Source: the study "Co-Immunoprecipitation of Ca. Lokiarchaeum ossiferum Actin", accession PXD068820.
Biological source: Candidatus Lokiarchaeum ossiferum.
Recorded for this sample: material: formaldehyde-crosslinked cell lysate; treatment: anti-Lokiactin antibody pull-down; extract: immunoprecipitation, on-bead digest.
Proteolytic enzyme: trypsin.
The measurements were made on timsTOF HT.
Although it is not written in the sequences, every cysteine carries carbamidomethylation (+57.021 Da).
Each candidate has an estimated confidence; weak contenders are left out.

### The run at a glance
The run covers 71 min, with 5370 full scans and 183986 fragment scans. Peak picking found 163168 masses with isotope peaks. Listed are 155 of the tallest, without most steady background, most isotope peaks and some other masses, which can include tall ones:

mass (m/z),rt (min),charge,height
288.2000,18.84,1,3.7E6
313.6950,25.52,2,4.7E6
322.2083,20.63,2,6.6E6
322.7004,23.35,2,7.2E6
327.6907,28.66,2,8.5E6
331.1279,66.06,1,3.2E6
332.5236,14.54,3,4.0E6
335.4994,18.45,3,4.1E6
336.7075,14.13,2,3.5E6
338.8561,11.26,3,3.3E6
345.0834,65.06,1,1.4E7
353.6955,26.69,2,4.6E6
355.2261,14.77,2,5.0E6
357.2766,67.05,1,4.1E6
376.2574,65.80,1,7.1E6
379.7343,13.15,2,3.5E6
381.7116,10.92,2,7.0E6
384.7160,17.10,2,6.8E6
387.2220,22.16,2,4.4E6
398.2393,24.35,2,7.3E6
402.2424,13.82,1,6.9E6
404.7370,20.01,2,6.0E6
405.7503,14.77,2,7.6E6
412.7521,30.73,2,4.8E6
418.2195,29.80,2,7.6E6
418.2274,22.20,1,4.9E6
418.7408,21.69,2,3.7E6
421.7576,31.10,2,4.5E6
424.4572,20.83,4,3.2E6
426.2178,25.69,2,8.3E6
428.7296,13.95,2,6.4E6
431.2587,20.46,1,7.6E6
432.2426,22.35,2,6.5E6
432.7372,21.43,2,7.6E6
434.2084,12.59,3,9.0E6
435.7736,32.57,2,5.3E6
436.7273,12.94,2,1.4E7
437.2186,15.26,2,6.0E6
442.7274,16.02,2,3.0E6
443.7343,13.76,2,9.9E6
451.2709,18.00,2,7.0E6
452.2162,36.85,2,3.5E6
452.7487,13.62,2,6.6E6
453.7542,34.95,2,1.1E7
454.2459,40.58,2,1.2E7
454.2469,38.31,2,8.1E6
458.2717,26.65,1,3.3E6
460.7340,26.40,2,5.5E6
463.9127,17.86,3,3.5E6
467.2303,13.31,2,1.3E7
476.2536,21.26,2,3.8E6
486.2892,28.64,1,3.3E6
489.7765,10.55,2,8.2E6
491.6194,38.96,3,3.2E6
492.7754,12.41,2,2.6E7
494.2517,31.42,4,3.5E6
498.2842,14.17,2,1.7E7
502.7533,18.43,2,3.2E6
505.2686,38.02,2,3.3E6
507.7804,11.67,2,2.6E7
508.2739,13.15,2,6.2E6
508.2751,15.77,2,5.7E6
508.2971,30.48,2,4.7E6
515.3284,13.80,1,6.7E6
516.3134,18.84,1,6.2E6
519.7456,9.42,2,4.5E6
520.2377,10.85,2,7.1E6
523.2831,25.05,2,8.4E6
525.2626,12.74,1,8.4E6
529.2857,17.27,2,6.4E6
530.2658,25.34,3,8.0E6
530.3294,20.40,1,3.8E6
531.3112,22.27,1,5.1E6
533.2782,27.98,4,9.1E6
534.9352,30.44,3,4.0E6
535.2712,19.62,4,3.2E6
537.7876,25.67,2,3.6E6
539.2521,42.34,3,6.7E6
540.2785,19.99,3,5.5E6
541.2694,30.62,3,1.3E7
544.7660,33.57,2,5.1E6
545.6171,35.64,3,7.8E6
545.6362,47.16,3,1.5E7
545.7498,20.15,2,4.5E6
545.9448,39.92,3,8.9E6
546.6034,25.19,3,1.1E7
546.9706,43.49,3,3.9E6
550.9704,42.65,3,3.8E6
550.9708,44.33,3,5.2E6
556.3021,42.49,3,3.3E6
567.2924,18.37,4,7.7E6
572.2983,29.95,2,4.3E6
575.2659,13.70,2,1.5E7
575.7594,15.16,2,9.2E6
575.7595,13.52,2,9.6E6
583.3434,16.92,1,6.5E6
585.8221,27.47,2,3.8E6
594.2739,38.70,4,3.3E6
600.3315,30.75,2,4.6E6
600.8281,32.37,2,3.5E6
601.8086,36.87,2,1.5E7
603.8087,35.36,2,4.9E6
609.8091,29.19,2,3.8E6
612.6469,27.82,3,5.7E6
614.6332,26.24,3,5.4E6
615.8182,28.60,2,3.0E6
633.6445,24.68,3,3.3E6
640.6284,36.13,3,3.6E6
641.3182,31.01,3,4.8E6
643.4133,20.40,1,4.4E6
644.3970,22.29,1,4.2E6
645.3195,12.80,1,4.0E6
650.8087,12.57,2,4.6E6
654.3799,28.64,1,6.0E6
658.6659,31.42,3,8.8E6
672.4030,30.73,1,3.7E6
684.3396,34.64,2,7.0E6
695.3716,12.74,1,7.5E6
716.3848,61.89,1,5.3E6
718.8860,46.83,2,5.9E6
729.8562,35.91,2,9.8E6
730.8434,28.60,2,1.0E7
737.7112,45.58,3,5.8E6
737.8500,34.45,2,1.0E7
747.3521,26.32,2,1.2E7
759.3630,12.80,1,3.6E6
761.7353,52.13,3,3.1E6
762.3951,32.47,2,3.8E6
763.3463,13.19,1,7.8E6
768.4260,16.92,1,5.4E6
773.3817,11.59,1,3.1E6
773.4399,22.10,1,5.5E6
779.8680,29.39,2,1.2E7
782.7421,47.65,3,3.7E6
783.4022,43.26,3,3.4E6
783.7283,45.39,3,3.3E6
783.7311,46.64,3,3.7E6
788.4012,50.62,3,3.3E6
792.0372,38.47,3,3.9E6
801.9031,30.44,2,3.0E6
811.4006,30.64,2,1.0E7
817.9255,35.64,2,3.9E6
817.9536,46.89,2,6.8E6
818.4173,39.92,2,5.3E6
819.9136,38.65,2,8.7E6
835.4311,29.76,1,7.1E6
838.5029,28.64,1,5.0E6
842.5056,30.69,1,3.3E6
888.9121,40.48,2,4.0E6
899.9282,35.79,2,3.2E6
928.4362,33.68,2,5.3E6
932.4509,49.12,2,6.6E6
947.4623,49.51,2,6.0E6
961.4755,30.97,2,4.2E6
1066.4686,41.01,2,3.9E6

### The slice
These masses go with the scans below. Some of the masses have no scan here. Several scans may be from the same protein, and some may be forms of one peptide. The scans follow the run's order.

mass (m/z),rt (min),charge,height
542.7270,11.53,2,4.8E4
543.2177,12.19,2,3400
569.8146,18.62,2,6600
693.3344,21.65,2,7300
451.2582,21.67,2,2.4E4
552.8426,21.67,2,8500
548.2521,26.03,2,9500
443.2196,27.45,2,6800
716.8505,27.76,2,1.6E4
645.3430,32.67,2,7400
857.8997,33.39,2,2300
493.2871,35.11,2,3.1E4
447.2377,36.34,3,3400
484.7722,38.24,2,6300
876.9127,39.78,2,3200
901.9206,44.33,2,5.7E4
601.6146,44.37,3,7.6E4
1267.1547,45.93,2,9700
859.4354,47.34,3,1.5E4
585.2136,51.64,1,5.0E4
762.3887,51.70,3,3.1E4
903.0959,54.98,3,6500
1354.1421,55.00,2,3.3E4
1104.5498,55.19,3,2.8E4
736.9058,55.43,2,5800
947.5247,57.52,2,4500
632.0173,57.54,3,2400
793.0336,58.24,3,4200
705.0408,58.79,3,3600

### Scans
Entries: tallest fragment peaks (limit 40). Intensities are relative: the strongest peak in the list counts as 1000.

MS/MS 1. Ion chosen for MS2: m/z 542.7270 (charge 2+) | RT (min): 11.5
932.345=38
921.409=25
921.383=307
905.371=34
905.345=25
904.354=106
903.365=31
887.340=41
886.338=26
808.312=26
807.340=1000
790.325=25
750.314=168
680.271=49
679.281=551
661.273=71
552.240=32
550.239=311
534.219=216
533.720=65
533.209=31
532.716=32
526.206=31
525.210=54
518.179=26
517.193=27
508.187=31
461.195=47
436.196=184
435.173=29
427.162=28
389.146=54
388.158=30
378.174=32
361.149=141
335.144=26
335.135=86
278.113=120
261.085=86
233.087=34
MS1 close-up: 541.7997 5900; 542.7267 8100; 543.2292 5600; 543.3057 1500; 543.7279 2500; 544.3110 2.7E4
Identified fragments: 436.196: y3 | 550.239: y4 | 679.281: y5 | 807.340: y7 | 921.383: y8 | 461.195: y8++ | 278.113: b2 | 335.135: b3 | 533.209: y4-NH3 | 661.273: y5-H2O | 903.365: y8-H2O | 904.354: y8-NH3 | 261.085: b2-NH3 | 388.158: b4-H2O | 389.146: b4-NH3 | 533.720: precursor-H2O++ | 534.219: precursor-NH3++
Sequences that fit:
1. YNGAENTCR, firm
Protein: Solute-binding protein family 5 domain-containing protein (NEF87_002286, A0ABY6HR69)

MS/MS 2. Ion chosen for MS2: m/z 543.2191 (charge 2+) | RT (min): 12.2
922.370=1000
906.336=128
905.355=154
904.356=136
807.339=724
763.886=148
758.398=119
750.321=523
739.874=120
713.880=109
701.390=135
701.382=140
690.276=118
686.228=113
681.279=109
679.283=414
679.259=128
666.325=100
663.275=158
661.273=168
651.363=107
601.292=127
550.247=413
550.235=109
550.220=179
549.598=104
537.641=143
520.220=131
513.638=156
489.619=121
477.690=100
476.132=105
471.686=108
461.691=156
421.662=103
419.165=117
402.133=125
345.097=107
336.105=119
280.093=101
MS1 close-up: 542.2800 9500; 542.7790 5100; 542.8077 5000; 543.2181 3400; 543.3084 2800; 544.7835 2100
Compared with scan 1, this peptide measures about 0.98 Da heavier. Recurring here: that scan's y4, y5 and y7. Moved by the same mass, divided by the ion's charge: that scan's y8 to 922.370, y8++ to 461.691.
Identified fragments: 550.235: y4 | 679.283: y5 | 750.321: y6 | 807.339: y7 | 922.370: y8 | 461.691: y8++ | 419.165: y3-NH3 | 661.273: y5-H2O | 904.356: y8-H2O | 905.355: y8-NH3
Sequences that fit:
1. YN[Deamidated]GAENTCR, firm
Protein: Solute-binding protein family 5 domain-containing protein (NEF87_002286, A0ABY6HR69)

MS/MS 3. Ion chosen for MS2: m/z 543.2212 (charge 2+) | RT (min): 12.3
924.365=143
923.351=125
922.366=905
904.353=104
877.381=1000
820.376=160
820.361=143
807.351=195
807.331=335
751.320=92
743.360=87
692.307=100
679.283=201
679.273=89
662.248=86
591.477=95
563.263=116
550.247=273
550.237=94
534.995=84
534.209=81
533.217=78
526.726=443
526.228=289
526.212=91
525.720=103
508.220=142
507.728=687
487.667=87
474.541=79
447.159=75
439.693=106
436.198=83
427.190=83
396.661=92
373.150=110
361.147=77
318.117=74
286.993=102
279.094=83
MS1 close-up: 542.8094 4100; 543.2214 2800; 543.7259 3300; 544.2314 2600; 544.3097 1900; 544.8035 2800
The same precursor as scan 2 and at about the same time. The peaks in common include scan 2's y4, y5, y7 and y8.
Identified fragments: 436.198: y3 | 550.237: y4 | 679.283: y5 | 807.351: y7 | 922.366: y8 | 279.094: b2 | 318.117: y2-NH3 | 533.217: y4-NH3 | 662.248: y5-NH3 | 904.353: y8-H2O | 534.209: precursor-H2O++
Sequences that fit:
1. YN[Deamidated]GAENTCR, firm
Protein: Solute-binding protein family 5 domain-containing protein (NEF87_002286, A0ABY6HR69)

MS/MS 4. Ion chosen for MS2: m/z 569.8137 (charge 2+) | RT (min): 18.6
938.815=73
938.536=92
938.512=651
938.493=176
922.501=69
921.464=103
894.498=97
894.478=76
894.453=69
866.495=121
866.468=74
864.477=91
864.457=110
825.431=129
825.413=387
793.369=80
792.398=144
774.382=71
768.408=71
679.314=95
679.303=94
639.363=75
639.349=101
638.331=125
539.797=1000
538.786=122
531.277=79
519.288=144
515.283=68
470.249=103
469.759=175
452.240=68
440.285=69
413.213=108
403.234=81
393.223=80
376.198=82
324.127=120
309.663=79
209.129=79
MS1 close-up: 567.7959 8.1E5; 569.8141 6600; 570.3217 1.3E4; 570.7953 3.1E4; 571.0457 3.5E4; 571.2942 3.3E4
Identified fragments: none
Sequences that fit: unassigned

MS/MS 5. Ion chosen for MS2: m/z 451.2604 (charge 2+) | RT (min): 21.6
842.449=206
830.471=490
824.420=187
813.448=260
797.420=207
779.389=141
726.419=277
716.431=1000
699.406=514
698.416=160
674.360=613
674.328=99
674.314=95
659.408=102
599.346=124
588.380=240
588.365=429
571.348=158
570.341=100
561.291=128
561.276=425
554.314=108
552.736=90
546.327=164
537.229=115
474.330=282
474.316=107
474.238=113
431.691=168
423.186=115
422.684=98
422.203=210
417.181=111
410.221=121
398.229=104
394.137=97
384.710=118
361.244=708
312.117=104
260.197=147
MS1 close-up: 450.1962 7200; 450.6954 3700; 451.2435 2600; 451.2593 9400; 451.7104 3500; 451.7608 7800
Identified fragments: 260.197: y2 | 361.244: y3 | 474.330: y4 | 588.365: y5 | 716.431: y6 | 830.471: y7 | 571.348: y5-NH3 | 698.416: y6-H2O | 699.406: y6-NH3 | 813.448: y7-NH3
Sequences that fit:
1. ANQNITLK, firm
Protein: Chromosome partition protein Smc (NEF87_003143, A0ABY6HTL7)

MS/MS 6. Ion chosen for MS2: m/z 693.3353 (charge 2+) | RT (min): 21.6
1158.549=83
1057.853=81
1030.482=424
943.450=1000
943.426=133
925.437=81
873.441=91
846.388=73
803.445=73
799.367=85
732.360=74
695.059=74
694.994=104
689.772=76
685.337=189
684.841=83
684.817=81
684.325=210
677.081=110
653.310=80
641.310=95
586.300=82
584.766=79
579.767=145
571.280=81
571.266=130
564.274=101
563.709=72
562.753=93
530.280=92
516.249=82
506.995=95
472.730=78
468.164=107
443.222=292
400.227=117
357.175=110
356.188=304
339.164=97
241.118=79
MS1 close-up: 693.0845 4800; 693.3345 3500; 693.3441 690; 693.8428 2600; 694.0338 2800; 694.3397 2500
Identified fragments: 400.227: y3 | 846.388: y7 | 943.450: y8 | 1030.482: y9 | 1158.549: y10 | 579.767: y10++ | 356.188: b3 | 443.222: b4 | 641.310: b6 | 925.437: y8-H2O | 571.266: y10-NH3++ | 339.164: b3-NH3 | 684.325: precursor-H2O++ | 684.817: precursor-NH3++
Sequences that fit:
1. NLQSPTSEEQPR, good
Protein: VIT family protein (NEF87_004132, A0ABY6HYA2)

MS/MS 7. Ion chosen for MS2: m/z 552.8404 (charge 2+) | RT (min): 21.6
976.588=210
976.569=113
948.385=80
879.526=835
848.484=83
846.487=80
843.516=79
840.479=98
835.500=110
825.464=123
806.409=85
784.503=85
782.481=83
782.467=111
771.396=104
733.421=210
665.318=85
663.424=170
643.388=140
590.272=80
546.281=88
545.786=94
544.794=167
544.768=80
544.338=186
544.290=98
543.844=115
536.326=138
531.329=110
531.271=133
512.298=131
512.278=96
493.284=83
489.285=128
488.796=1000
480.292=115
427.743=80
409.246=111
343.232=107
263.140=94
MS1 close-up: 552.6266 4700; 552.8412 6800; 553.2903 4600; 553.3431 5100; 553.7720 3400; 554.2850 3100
Identified fragments: 782.481: y7 | 879.526: y8 | 976.588: y9 | 488.796: y9++ | 663.424: b6 | 843.516: b8-H2O | 543.844: precursor-H2O++ | 544.338: precursor-NH3++
Sequences that fit:
1. KPPLVQPTPK, good
Protein: VIT family protein (NEF87_004132, A0ABY6HYA2)

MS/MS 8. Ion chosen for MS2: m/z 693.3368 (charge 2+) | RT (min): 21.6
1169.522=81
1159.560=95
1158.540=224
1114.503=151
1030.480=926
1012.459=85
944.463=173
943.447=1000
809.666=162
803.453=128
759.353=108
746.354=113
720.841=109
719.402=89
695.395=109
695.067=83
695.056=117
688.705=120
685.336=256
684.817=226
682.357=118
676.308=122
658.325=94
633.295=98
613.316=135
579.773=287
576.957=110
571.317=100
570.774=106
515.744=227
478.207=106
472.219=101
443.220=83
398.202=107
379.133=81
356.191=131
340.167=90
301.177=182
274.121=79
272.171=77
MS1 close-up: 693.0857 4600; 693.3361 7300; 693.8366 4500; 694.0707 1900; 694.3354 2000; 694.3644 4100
The same precursor as scan 6 and at about the same time. Shared peaks include scan 6's b3, b4, y8, y9, y10 and y10++.
Identified fragments: 272.171: y2 | 943.447: y8 | 1030.480: y9 | 515.744: y9++ | 1158.540: y10 | 579.773: y10++ | 356.191: b3 | 443.220: b4 | 1114.503: b10 | 1012.459: y9-H2O | 570.774: y10-H2O++ | 684.817: precursor-NH3++
Sequences that fit:
1. NLQSPTSEEQPR, good
Protein: VIT family protein (NEF87_004132, A0ABY6HYA2)

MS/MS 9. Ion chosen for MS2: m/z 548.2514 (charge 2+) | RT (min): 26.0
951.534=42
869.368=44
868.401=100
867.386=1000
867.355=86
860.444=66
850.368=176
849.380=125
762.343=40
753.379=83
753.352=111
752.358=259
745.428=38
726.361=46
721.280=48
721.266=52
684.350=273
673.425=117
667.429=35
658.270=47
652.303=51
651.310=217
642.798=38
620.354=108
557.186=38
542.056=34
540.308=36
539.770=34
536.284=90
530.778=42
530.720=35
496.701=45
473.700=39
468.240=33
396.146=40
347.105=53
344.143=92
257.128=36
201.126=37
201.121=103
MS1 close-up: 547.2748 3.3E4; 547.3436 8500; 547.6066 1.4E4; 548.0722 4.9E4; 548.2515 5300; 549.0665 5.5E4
Identified fragments: 536.284: y4 | 651.310: y5 | 752.358: y6 | 867.386: y7 | 344.143: b3 | 849.380: y7-H2O | 201.121: a2
Sequences that fit:
1. DLDTDQNFK, firm
Protein: Chromosome partition protein Smc (NEF87_003143, A0ABY6HTL7)

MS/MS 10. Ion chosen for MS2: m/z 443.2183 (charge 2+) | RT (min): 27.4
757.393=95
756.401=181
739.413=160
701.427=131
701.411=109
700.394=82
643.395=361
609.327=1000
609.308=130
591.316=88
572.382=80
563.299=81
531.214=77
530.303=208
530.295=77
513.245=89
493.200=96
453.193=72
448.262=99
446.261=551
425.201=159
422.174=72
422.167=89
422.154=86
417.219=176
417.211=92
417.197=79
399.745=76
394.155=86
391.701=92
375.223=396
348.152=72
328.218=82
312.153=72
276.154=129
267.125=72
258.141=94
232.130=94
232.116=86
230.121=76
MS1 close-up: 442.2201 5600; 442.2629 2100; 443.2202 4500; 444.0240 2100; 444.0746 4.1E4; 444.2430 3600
Identified fragments: 276.154: y2 | 375.223: y3 | 446.261: y4 | 609.327: y5 | 756.401: y6 | 258.141: y2-H2O | 591.316: y5-H2O | 422.174: b3-H2O | 493.200: b4-H2O
Sequences that fit:
1. EFYAVEK, good
Protein: Chromosome partition protein Smc (NEF87_003143, A0ABY6HTL7)

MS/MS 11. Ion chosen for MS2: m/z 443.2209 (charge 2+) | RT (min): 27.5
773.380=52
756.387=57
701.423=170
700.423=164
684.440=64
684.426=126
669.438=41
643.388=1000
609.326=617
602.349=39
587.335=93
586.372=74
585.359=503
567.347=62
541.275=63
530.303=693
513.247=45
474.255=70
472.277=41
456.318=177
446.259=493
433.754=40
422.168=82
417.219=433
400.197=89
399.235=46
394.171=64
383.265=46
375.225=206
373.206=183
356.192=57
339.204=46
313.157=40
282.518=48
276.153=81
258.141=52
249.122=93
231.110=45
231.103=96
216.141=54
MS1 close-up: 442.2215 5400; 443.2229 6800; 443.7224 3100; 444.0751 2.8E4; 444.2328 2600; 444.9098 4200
Same precursor as scan 10 and at about the same time. The peaks in common include scan 10's y2, y3, y4, y5 and y6.
Identified fragments: 276.153: y2 | 375.225: y3 | 446.259: y4 | 609.326: y5 | 756.387: y6 | 258.141: y2-H2O | 422.168: b3-H2O | 249.122: a2
Sequences that fit:
1. EFYAVEK, good
Protein: Chromosome partition protein Smc (NEF87_003143, A0ABY6HTL7)

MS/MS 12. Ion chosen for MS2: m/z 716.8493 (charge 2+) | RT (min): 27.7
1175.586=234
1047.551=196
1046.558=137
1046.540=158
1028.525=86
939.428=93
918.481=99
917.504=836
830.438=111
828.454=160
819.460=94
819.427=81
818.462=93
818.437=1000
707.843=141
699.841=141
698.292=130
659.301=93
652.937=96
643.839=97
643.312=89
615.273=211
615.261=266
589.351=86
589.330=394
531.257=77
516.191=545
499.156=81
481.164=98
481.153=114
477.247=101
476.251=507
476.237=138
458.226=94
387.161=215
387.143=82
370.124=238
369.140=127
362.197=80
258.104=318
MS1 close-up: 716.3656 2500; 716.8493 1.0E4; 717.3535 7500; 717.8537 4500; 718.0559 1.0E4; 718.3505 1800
Identified fragments: 362.197: y3 | 476.251: y4 | 589.330: y5 | 818.437: y7 | 917.504: y8 | 1046.540: y9 | 1175.586: y10 | 258.104: b2 | 516.191: b4 | 615.261: b5 | 1028.525: y9-H2O | 643.312: y11-H2O++ | 369.140: b3-H2O | 370.124: b3-NH3 | 698.292: b6-H2O | 939.428: b8-H2O | 707.843: precursor-H2O++ | 458.226: internal-EVTQ | 1047.551: y9 isotope
Sequences that fit:
1. [Acetyl]-SQEEVTQINSQK, firm
Protein: Chromosome partition protein Smc (NEF87_003143, A0ABY6HTL7)

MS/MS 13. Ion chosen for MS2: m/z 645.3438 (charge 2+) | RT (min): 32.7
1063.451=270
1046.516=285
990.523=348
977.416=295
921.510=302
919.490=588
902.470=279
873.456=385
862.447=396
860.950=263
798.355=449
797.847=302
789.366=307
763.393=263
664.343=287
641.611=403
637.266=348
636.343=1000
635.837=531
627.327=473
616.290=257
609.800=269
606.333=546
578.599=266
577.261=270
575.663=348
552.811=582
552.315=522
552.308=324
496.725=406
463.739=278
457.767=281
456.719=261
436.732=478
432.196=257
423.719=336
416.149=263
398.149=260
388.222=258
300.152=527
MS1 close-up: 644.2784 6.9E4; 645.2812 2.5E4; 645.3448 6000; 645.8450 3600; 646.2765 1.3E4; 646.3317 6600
Identified fragments: 919.490: y8 | 990.523: y9 | 552.308: y10++ | 300.152: b3 | 1046.516: b10 | 902.470: y8-NH3 | 636.343: precursor-H2O++
Sequences that fit:
1. GELAQM[Oxidation]TSIVPK, fair
2. GEIAQM[Oxidation]TSIVPK, speculative
The sequence fits with Ile and with Leu.
Protein: Solute-binding protein family 5 domain-containing protein (NEF87_002286, A0ABY6HR69)

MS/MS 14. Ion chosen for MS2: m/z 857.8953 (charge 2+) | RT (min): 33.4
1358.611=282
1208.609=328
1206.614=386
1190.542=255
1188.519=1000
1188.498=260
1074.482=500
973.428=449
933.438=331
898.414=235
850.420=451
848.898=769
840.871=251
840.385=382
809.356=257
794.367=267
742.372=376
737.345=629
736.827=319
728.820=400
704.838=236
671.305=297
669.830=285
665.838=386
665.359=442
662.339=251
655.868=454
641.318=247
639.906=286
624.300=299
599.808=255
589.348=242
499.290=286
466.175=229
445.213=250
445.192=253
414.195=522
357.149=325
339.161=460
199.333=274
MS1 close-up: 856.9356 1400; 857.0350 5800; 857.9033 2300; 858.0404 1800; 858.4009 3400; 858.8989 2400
Identified fragments: 973.428: y8 | 1074.482: y9 | 1188.519: y10 | 1358.611: y12 | 736.827: y13++ | 414.195: b4 | 641.318: b6 | 742.372: b7 | 671.305: y12-NH3++ | 704.838: y13-CH4SO++ | 339.161: b3-H2O | 624.300: b6-NH3 | 848.898: precursor-H2O++
Sequences that fit:
1. ELNGLNTNYSSVM[Oxidation]EK, good
Protein: Chromosome partition protein Smc (NEF87_003143, A0ABY6HTL7)

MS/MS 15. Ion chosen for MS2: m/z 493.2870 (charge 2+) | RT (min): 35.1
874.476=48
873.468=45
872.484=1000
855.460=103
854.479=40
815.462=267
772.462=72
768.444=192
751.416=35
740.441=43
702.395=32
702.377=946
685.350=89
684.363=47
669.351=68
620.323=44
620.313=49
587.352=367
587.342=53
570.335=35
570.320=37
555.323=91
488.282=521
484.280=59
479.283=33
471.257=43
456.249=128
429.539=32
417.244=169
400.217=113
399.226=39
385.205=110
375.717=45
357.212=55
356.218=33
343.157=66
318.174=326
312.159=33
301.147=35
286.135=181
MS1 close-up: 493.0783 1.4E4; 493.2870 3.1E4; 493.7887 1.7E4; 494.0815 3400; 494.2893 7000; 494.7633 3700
Identified fragments: 318.174: y3 | 417.244: y4 | 488.282: y5 | 587.352: y6 | 702.377: y7 | 815.462: y8 | 872.484: y9 | 399.226: b4 | 301.147: y3-NH3 | 400.217: y4-NH3 | 471.257: y5-NH3 | 570.320: y6-NH3 | 684.363: y7-H2O | 685.350: y7-NH3 | 854.479: y9-H2O | 855.460: y9-NH3 | 484.280: precursor-H2O++
Sequences that fit:
1. IGIDVAVNGK, firm
Protein: Solute-binding protein family 5 domain-containing protein (NEF87_002286, A0ABY6HR69)

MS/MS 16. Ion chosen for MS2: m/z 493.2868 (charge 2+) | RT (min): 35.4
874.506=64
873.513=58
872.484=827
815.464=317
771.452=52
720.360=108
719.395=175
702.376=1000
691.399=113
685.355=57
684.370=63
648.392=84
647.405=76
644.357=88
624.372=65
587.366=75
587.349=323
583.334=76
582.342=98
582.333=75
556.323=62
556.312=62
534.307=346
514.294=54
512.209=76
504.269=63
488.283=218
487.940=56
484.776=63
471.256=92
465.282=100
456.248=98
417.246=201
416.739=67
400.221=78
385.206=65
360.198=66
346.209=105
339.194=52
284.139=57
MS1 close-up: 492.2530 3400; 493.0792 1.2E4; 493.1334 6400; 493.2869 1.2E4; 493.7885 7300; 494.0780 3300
The same precursor as scan 15 and at about the same time. The peaks in common include that scan's y4, y5, y6, y7, y8 and y9.
Identified fragments: 417.246: y4 | 488.283: y5 | 587.349: y6 | 702.376: y7 | 815.464: y8 | 872.484: y9 | 400.221: y4-NH3 | 471.256: y5-NH3 | 684.370: y7-H2O | 685.355: y7-NH3 | 484.776: precursor-NH3++ | 385.206: internal-GIDV
Sequences that fit:
1. IGIDVAVNGK, firm
Protein: Solute-binding protein family 5 domain-containing protein (NEF87_002286, A0ABY6HR69)

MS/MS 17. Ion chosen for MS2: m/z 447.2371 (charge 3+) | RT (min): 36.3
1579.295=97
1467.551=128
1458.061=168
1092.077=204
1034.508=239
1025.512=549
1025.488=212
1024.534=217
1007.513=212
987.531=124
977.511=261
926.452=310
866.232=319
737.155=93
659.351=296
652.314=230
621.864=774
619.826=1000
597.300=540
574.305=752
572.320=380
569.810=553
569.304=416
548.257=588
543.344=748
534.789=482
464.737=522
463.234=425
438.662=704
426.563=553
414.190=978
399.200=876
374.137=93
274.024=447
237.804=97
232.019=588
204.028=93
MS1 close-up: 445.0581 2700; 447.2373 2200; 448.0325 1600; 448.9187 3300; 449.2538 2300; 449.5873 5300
Identified fragments: 399.200: y3 | 659.351: y5 | 463.234: y7++ | 1024.534: y8 | 569.304: y9++ | 619.826: y10++ | 597.300: b10++ | 1007.513: y8-NH3 | 569.810: y9++ isotope
Sequences that fit:
1. TTLVEHFIHDK, good
Protein: GTP-binding protein (NEF87_002556, A0ABY6HRY1)

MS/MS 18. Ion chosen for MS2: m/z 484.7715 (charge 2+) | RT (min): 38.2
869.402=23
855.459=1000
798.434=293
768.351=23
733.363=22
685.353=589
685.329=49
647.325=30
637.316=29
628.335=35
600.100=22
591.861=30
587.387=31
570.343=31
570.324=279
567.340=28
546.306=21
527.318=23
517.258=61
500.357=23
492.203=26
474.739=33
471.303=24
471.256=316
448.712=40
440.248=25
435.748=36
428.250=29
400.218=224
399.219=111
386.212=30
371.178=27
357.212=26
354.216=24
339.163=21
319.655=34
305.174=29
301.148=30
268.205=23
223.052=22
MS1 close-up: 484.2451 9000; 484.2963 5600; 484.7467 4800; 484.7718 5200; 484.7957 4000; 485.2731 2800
Relative to scan 16, the neutral mass is about 17.03 Da lighter. Moved by the same mass: scan 16's y4 to 400.218, y5 to 471.256, y6 to 570.324, y7 to 685.353, y8 to 798.434.
Identified fragments: 301.148: y3 | 400.218: y4 | 471.256: y5 | 570.324: y6 | 685.353: y7 | 798.434: y8 | 855.459: y9 | 399.219: b4
Sequences that fit:
1. IGIDVAVN[Ammonia-loss]GK, fair
Protein: Solute-binding protein family 5 domain-containing protein (NEF87_002286, A0ABY6HR69), if the peptide is right

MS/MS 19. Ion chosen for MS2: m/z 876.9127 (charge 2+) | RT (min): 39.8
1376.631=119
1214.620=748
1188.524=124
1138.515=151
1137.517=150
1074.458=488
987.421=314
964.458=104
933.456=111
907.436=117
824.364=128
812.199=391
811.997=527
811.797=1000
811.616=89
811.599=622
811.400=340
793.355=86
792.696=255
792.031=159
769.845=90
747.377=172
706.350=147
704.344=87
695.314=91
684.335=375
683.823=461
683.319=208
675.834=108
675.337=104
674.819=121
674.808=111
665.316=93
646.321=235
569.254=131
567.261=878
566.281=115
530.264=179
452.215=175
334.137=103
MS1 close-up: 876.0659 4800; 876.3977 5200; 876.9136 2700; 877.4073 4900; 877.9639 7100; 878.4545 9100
Identified fragments: 567.261: y4 | 695.314: y5 | 824.364: y6 | 987.421: y7 | 1074.458: y8 | 769.845: y12++ | 566.281: b5
Sequences that fit:
1. TIYSTLSYEQPCYK, firm
Protein: UDP-4-amino-4-deoxy-L-arabinose--oxoglutarate aminotransferase (NEF87_003602, A0ABY6HYB9)

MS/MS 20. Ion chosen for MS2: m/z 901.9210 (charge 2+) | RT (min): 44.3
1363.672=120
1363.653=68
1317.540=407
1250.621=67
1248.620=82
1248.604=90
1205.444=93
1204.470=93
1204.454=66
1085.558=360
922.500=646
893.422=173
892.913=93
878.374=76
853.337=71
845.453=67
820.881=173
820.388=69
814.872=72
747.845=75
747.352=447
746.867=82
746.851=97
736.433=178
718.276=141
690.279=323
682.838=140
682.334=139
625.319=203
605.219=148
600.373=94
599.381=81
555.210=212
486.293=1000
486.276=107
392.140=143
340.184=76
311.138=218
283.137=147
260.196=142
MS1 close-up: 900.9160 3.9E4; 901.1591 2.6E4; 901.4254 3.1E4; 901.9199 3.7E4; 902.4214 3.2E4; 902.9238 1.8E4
Identified fragments: 260.196: y2 | 486.293: y4 | 599.381: y5 | 736.433: y6 | 922.500: y8 | 1085.558: y9 | 1248.620: y10 | 1363.653: y11 | 682.334: y11++ | 746.851: y12++ | 820.388: y13++ | 311.138: b2 | 555.210: b4 | 718.276: b5 | 1204.454: b9 | 1317.540: b10 | 690.279: a5 | 892.913: precursor-H2O++ | 340.184: internal-IPE | 682.838: y11++ isotope | 893.422: precursor-H2O++ isotope
Sequences that fit:
1. YFEDYYGEHIPEIK, firm
Protein: Solute-binding protein family 5 domain-containing protein (NEF87_002286, A0ABY6HR69)

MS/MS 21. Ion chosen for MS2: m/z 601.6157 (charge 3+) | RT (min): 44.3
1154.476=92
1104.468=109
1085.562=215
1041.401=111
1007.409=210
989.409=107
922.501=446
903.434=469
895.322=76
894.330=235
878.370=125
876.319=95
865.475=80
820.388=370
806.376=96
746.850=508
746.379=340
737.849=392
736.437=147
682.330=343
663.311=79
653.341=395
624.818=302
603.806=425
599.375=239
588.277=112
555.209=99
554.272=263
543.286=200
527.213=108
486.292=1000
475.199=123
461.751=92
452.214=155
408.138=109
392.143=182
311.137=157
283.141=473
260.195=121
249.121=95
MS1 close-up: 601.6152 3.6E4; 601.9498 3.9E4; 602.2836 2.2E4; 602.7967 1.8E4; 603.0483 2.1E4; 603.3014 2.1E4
Same neutral mass as scan 20, at another charge and at about the same time. Shared peaks include scan 20's y4, y5, y6, y8, y9, y11++, y12++ and y13++.
Identified fragments: 260.195: y2 | 486.292: y4 | 599.375: y5 | 736.437: y6 | 865.475: y7 | 922.501: y8 | 461.751: y8++ | 1085.562: y9 | 543.286: y9++ | 624.818: y10++ | 682.330: y11++ | 746.850: y12++ | 820.388: y13++ | 311.137: b2 | 555.209: b4 | 737.849: y12-H2O++ | 283.141: a2 | 527.213: a4 | 392.143: internal-FED | 408.138: internal-EDY
Sequences that fit:
1. YFEDYYGEHIPEIK, firm
Protein: Solute-binding protein family 5 domain-containing protein (NEF87_002286, A0ABY6HR69)

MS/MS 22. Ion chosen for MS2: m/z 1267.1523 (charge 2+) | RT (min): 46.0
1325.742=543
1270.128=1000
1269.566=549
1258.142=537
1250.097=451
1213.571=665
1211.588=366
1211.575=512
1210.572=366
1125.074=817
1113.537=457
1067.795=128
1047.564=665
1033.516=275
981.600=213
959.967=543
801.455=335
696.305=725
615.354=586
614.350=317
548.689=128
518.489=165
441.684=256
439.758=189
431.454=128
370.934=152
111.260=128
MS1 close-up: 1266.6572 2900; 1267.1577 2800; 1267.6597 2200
Identified fragments: none
Sequences that fit: unknown

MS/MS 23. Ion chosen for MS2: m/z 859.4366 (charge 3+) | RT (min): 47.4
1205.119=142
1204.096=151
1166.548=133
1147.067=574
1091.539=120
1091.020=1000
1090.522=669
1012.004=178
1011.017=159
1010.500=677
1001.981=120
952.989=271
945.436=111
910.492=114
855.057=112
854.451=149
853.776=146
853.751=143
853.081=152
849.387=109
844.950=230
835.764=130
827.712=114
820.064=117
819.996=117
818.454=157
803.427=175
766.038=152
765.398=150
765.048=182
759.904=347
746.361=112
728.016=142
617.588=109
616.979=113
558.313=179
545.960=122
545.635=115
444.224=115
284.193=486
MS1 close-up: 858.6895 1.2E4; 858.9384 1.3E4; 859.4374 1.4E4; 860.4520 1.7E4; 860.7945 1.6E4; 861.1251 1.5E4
Identified fragments: 759.904: y13++ | 844.950: y15++ | 952.989: y17++ | 1010.500: y18++ | 1090.522: y19++ | 1147.067: y20++ | 765.048: y20+++ | 835.764: y22+++ | 284.193: b3 | 945.436: b9 | 1001.981: y18-NH3++ | 853.751: precursor-NH3+++ | 1091.020: y19++ isotope
Sequences that fit:
1. AVIICDSEGLPIQSSFKGEQIER, good
Protein: Roadblock/LAMTOR2 domain-containing protein (NEF87_005051, A0ABY6I1V9)

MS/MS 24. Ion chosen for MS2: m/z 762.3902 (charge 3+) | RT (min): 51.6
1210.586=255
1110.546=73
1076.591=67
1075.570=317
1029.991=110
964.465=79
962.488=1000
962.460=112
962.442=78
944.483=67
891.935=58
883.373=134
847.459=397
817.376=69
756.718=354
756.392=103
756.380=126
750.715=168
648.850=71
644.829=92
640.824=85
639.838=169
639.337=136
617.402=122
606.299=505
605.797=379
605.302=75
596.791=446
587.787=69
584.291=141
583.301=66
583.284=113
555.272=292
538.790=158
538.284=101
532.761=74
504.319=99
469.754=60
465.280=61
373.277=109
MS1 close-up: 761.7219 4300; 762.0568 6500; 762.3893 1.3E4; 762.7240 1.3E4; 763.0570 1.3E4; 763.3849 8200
Identified fragments: none
Sequences that fit: no peptide assigned

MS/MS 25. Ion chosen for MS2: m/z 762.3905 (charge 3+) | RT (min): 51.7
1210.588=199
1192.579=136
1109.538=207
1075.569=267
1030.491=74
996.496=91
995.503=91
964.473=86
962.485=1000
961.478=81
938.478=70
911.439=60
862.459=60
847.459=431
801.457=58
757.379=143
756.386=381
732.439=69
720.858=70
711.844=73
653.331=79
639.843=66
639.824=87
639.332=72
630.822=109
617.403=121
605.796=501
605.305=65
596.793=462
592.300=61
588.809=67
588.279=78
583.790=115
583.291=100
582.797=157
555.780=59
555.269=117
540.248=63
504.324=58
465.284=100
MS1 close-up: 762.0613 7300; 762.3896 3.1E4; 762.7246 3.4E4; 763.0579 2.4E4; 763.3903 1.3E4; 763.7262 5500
Identified fragments: 862.459: y7 | 465.284: b4 | 605.305: b11++ | 1192.579: b11-NH3 | 596.793: b11-NH3++ | 756.386: precursor-H2O+++
Sequences that fit:
1. IITHPNFNGNTVDNDIM[Oxidation]LIK, speculative
2. IITHP[Oxidation]NFNGNTVDNDIMLIK, speculative
Localization is not certain.

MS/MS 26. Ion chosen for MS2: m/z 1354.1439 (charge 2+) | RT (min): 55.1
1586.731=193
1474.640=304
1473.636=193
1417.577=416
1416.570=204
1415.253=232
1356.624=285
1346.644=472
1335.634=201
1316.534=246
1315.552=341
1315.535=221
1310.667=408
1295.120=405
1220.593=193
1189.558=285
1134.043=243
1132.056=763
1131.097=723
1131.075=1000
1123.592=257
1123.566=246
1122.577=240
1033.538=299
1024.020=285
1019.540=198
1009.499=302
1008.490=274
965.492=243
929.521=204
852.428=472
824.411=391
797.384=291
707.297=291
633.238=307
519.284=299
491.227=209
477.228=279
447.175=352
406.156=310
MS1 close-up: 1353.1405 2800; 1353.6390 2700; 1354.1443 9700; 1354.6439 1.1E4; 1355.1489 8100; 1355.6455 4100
Identified fragments: 491.227: y4 | 707.297: y6 | 1315.552: y11 | 1473.636: y13 | 1586.731: y14 | 519.284: b4 | 1008.490: b9 | 1009.499: b9 isotope | 1474.640: y13 isotope
Sequences that fit:
1. EYLITATDTLIGTGPYYQESNSDR, good
Protein: Solute-binding protein family 5 domain-containing protein (NEF87_002286, A0ABY6HR69)

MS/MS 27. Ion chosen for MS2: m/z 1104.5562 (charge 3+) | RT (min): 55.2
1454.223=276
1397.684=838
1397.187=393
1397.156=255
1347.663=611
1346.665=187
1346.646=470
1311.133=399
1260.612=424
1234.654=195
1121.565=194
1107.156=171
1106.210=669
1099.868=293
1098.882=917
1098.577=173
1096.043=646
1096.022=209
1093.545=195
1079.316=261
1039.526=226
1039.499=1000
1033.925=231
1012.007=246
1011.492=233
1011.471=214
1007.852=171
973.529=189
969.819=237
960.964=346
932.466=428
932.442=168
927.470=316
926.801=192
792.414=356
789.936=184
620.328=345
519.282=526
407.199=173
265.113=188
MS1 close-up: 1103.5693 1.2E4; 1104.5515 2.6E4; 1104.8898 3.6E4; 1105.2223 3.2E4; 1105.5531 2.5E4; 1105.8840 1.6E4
Identified fragments: 1039.499: y18++ | 1096.043: y19++ | 1260.612: y22++ | 1311.133: y23++ | 1346.665: y24++ | 1397.187: y25++ | 519.282: b4 | 620.328: b5 | 792.414: b7 | 1121.565: b10 | 1234.654: b11 | 1098.882: precursor-NH3+++ | 1397.684: y25++ isotope
Sequences that fit:
1. EYLITATDTLIGTGPYYQESNSDRLTVYK, tentative
Protein: Solute-binding protein family 5 domain-containing protein (NEF87_002286, A0ABY6HR69), if the peptide is right

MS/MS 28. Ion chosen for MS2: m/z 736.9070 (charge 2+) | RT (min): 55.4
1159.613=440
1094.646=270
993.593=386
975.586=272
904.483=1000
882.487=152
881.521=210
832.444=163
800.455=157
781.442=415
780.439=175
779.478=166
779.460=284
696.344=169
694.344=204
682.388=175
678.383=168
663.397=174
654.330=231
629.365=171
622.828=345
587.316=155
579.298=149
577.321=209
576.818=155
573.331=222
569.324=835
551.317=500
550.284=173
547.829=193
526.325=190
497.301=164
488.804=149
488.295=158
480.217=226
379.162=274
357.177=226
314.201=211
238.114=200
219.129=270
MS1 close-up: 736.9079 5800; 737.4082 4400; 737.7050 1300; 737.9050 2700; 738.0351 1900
Identified fragments: 379.162: y3 | 480.217: y4 | 694.344: y6 | 1159.613: y11 | 314.201: b3 | 779.460: b8 | 993.593: b10 | 1094.646: b11 | 975.586: b10-H2O
Sequences that fit:
1. LVTPTPGLTLTCTV, fair
2. LVTPTGPLTLTCTV, speculative
The peaks leave doubt about the order of one residue pair.

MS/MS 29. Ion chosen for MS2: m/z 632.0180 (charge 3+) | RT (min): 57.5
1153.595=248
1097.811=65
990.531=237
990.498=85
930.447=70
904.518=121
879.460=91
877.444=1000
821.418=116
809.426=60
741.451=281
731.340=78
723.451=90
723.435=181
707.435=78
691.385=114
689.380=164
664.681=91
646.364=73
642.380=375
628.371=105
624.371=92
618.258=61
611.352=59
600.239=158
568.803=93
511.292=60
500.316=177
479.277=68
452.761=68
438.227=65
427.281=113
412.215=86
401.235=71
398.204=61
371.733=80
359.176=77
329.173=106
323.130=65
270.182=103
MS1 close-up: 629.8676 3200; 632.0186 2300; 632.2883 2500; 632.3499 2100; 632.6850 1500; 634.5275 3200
Identified fragments: 689.380: y6 | 877.444: y8 | 990.531: y9 | 1153.595: y10 | 642.380: b6 | 741.451: b7 | 904.518: b8 | 412.215: b4-H2O | 511.292: b5-H2O | 624.371: b6-H2O | 723.435: b7-H2O
Sequences that fit:
1. LQSTVIVYLGMDNTVIK, good
Protein: Solute-binding protein family 5 domain-containing protein (NEF87_002286, A0ABY6HR69)

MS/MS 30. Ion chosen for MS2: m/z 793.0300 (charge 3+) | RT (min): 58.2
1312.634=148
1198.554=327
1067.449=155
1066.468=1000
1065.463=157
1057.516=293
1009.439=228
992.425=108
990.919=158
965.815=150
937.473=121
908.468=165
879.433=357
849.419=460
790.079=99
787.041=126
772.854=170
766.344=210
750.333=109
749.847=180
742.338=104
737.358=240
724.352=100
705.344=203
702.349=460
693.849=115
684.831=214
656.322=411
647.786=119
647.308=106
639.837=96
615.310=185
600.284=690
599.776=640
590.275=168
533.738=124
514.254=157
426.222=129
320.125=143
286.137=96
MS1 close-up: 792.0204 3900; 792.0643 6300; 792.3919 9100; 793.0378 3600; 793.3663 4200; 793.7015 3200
Identified fragments: 615.310: y5 | 702.349: y6 | 849.419: y7 | 1009.439: y8 | 1066.468: y9 | 533.738: y9++ | 590.275: y10++ | 647.786: y11++ | 749.847: y13++ | 766.344: b7 | 879.433: b8 | 1198.554: b11 | 599.776: b11++ | 656.322: b12++ | 684.831: b13++ | 1065.463: b19++ | 992.425: y8-NH3 | 647.308: b12-H2O++ | 787.041: precursor-H2O+++ | 320.125: internal-FGD
Sequences that fit:
1. IDNQHTGIFGDIGCFSFYGTK, firm
Protein: UDP-4-amino-4-deoxy-L-arabinose--oxoglutarate aminotransferase (NEF87_003602, A0ABY6HYB9)

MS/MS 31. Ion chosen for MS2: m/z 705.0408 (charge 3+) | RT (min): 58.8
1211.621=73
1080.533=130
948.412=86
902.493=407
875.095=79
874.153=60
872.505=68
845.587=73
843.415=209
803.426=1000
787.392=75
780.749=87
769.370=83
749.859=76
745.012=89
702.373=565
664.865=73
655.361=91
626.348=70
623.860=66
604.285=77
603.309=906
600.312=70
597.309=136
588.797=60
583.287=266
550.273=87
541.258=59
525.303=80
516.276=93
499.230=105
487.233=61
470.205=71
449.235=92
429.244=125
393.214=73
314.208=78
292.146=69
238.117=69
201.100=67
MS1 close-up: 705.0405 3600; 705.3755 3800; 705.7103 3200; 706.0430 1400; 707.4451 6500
Identified fragments: 803.426: y7 | 902.493: y8 | 1211.621: b10 | 393.214: y7-H2O++ | 1080.533: b9-H2O | 541.258: b9-NH3++ | 597.309: b10-H2O++
Sequences that fit:
1. M[Oxidation]LSNNKEKHLVLNNDISK, tentative
Protein: DEAD/DEAH box helicase (NEF87_005054, A0ABY6I1T7), if the peptide is right

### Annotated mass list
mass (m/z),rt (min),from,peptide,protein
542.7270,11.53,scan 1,YNGAENTCR,Solute-binding protein family 5 domain-containing protein (A0ABY6HR69)
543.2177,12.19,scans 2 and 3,YN[Deamidated]GAENTCR,Solute-binding protein family 5 domain-containing protein (A0ABY6HR69)
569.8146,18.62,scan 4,unknown,-
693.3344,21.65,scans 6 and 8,NLQSPTSEEQPR,VIT family protein (A0ABY6HYA2)
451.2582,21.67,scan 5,ANQNITLK,Chromosome partition protein Smc (A0ABY6HTL7)
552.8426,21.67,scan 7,KPPLVQPTPK,VIT family protein (A0ABY6HYA2)
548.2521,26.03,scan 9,DLDTDQNFK,Chromosome partition protein Smc (A0ABY6HTL7)
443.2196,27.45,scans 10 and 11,EFYAVEK,Chromosome partition protein Smc (A0ABY6HTL7)
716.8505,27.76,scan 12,[Acetyl]-SQEEVTQINSQK,Chromosome partition protein Smc (A0ABY6HTL7)
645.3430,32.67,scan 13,GELAQM[Oxidation]TSIVPK (I or L uncertain),Solute-binding protein family 5 domain-containing protein (A0ABY6HR69)
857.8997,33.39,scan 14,ELNGLNTNYSSVM[Oxidation]EK,Chromosome partition protein Smc (A0ABY6HTL7)
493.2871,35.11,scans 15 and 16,IGIDVAVNGK,Solute-binding protein family 5 domain-containing protein (A0ABY6HR69)
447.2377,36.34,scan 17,TTLVEHFIHDK,GTP-binding protein (A0ABY6HRY1)
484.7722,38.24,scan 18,IGIDVAVN[Ammonia-loss]GK (uncertain),"Solute-binding protein family 5 domain-containing protein (A0ABY6HR69), if the peptide is right"
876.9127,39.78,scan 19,TIYSTLSYEQPCYK,UDP-4-amino-4-deoxy-L-arabinose--oxoglutarate aminotransferase (A0ABY6HYB9)
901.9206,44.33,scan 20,YFEDYYGEHIPEIK,Solute-binding protein family 5 domain-containing protein (A0ABY6HR69)
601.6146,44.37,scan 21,YFEDYYGEHIPEIK,Solute-binding protein family 5 domain-containing protein (A0ABY6HR69)
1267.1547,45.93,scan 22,unknown,-
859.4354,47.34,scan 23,AVIICDSEGLPIQSSFKGEQIER,Roadblock/LAMTOR2 domain-containing protein (A0ABY6I1V9)
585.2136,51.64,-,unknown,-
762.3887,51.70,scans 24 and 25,IITHPNFNGNTVDNDIM[Oxidation]LIK (only a guess),-
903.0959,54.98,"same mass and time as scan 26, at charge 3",EYLITATDTLIGTGPYYQESNSDR,Solute-binding protein family 5 domain-containing protein (A0ABY6HR69)
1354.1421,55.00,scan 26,EYLITATDTLIGTGPYYQESNSDR,Solute-binding protein family 5 domain-containing protein (A0ABY6HR69)
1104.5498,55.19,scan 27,EYLITATDTLIGTGPYYQESNSDRLTVYK (uncertain),"Solute-binding protein family 5 domain-containing protein (A0ABY6HR69), if the peptide is right"
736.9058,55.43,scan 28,LVTPTPGLTLTCTV (uncertain),-
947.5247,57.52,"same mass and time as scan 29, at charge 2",LQSTVIVYLGMDNTVIK,Solute-binding protein family 5 domain-containing protein (A0ABY6HR69)
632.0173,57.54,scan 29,LQSTVIVYLGMDNTVIK,Solute-binding protein family 5 domain-containing protein (A0ABY6HR69)
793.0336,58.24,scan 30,IDNQHTGIFGDIGCFSFYGTK,UDP-4-amino-4-deoxy-L-arabinose--oxoglutarate aminotransferase (A0ABY6HYB9)
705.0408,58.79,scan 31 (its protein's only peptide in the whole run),M[Oxidation]LSNNKEKHLVLNNDISK (uncertain),"DEAD/DEAH box helicase (A0ABY6I1T7), if the peptide is right (rests on one peptide)"

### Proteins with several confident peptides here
- Scans 1, 2, 3, 13, 15, 16, 20, 21, 26 and 29: 6 peptides of Solute-binding protein family 5 domain-containing protein (NEF87_002286, A0ABY6HR69). These scans cover residues 205-228, 234-247, 295-311, 334-345, 427-436 and 535-543 of its 590 residues. Scans 18 and 27 may belong here too.
- Scans 5, 9, 10, 11, 12 and 14: 5 peptides of Chromosome partition protein Smc (NEF87_003143, A0ABY6HTL7). These scans cover residues 2-13, 25-31, 41-63 and 112-120 of its 139 residues.
- Scans 6, 7 and 8: 2 peptides of VIT family protein (NEF87_004132, A0ABY6HYA2). These scans cover residues 181-190 and 194-205 of its 320 residues.
- Scans 19 and 30: 2 peptides of UDP-4-amino-4-deoxy-L-arabinose--oxoglutarate aminotransferase (NEF87_003602, A0ABY6HYB9). These scans cover residues 162-182 and 310-323 of its 380 residues.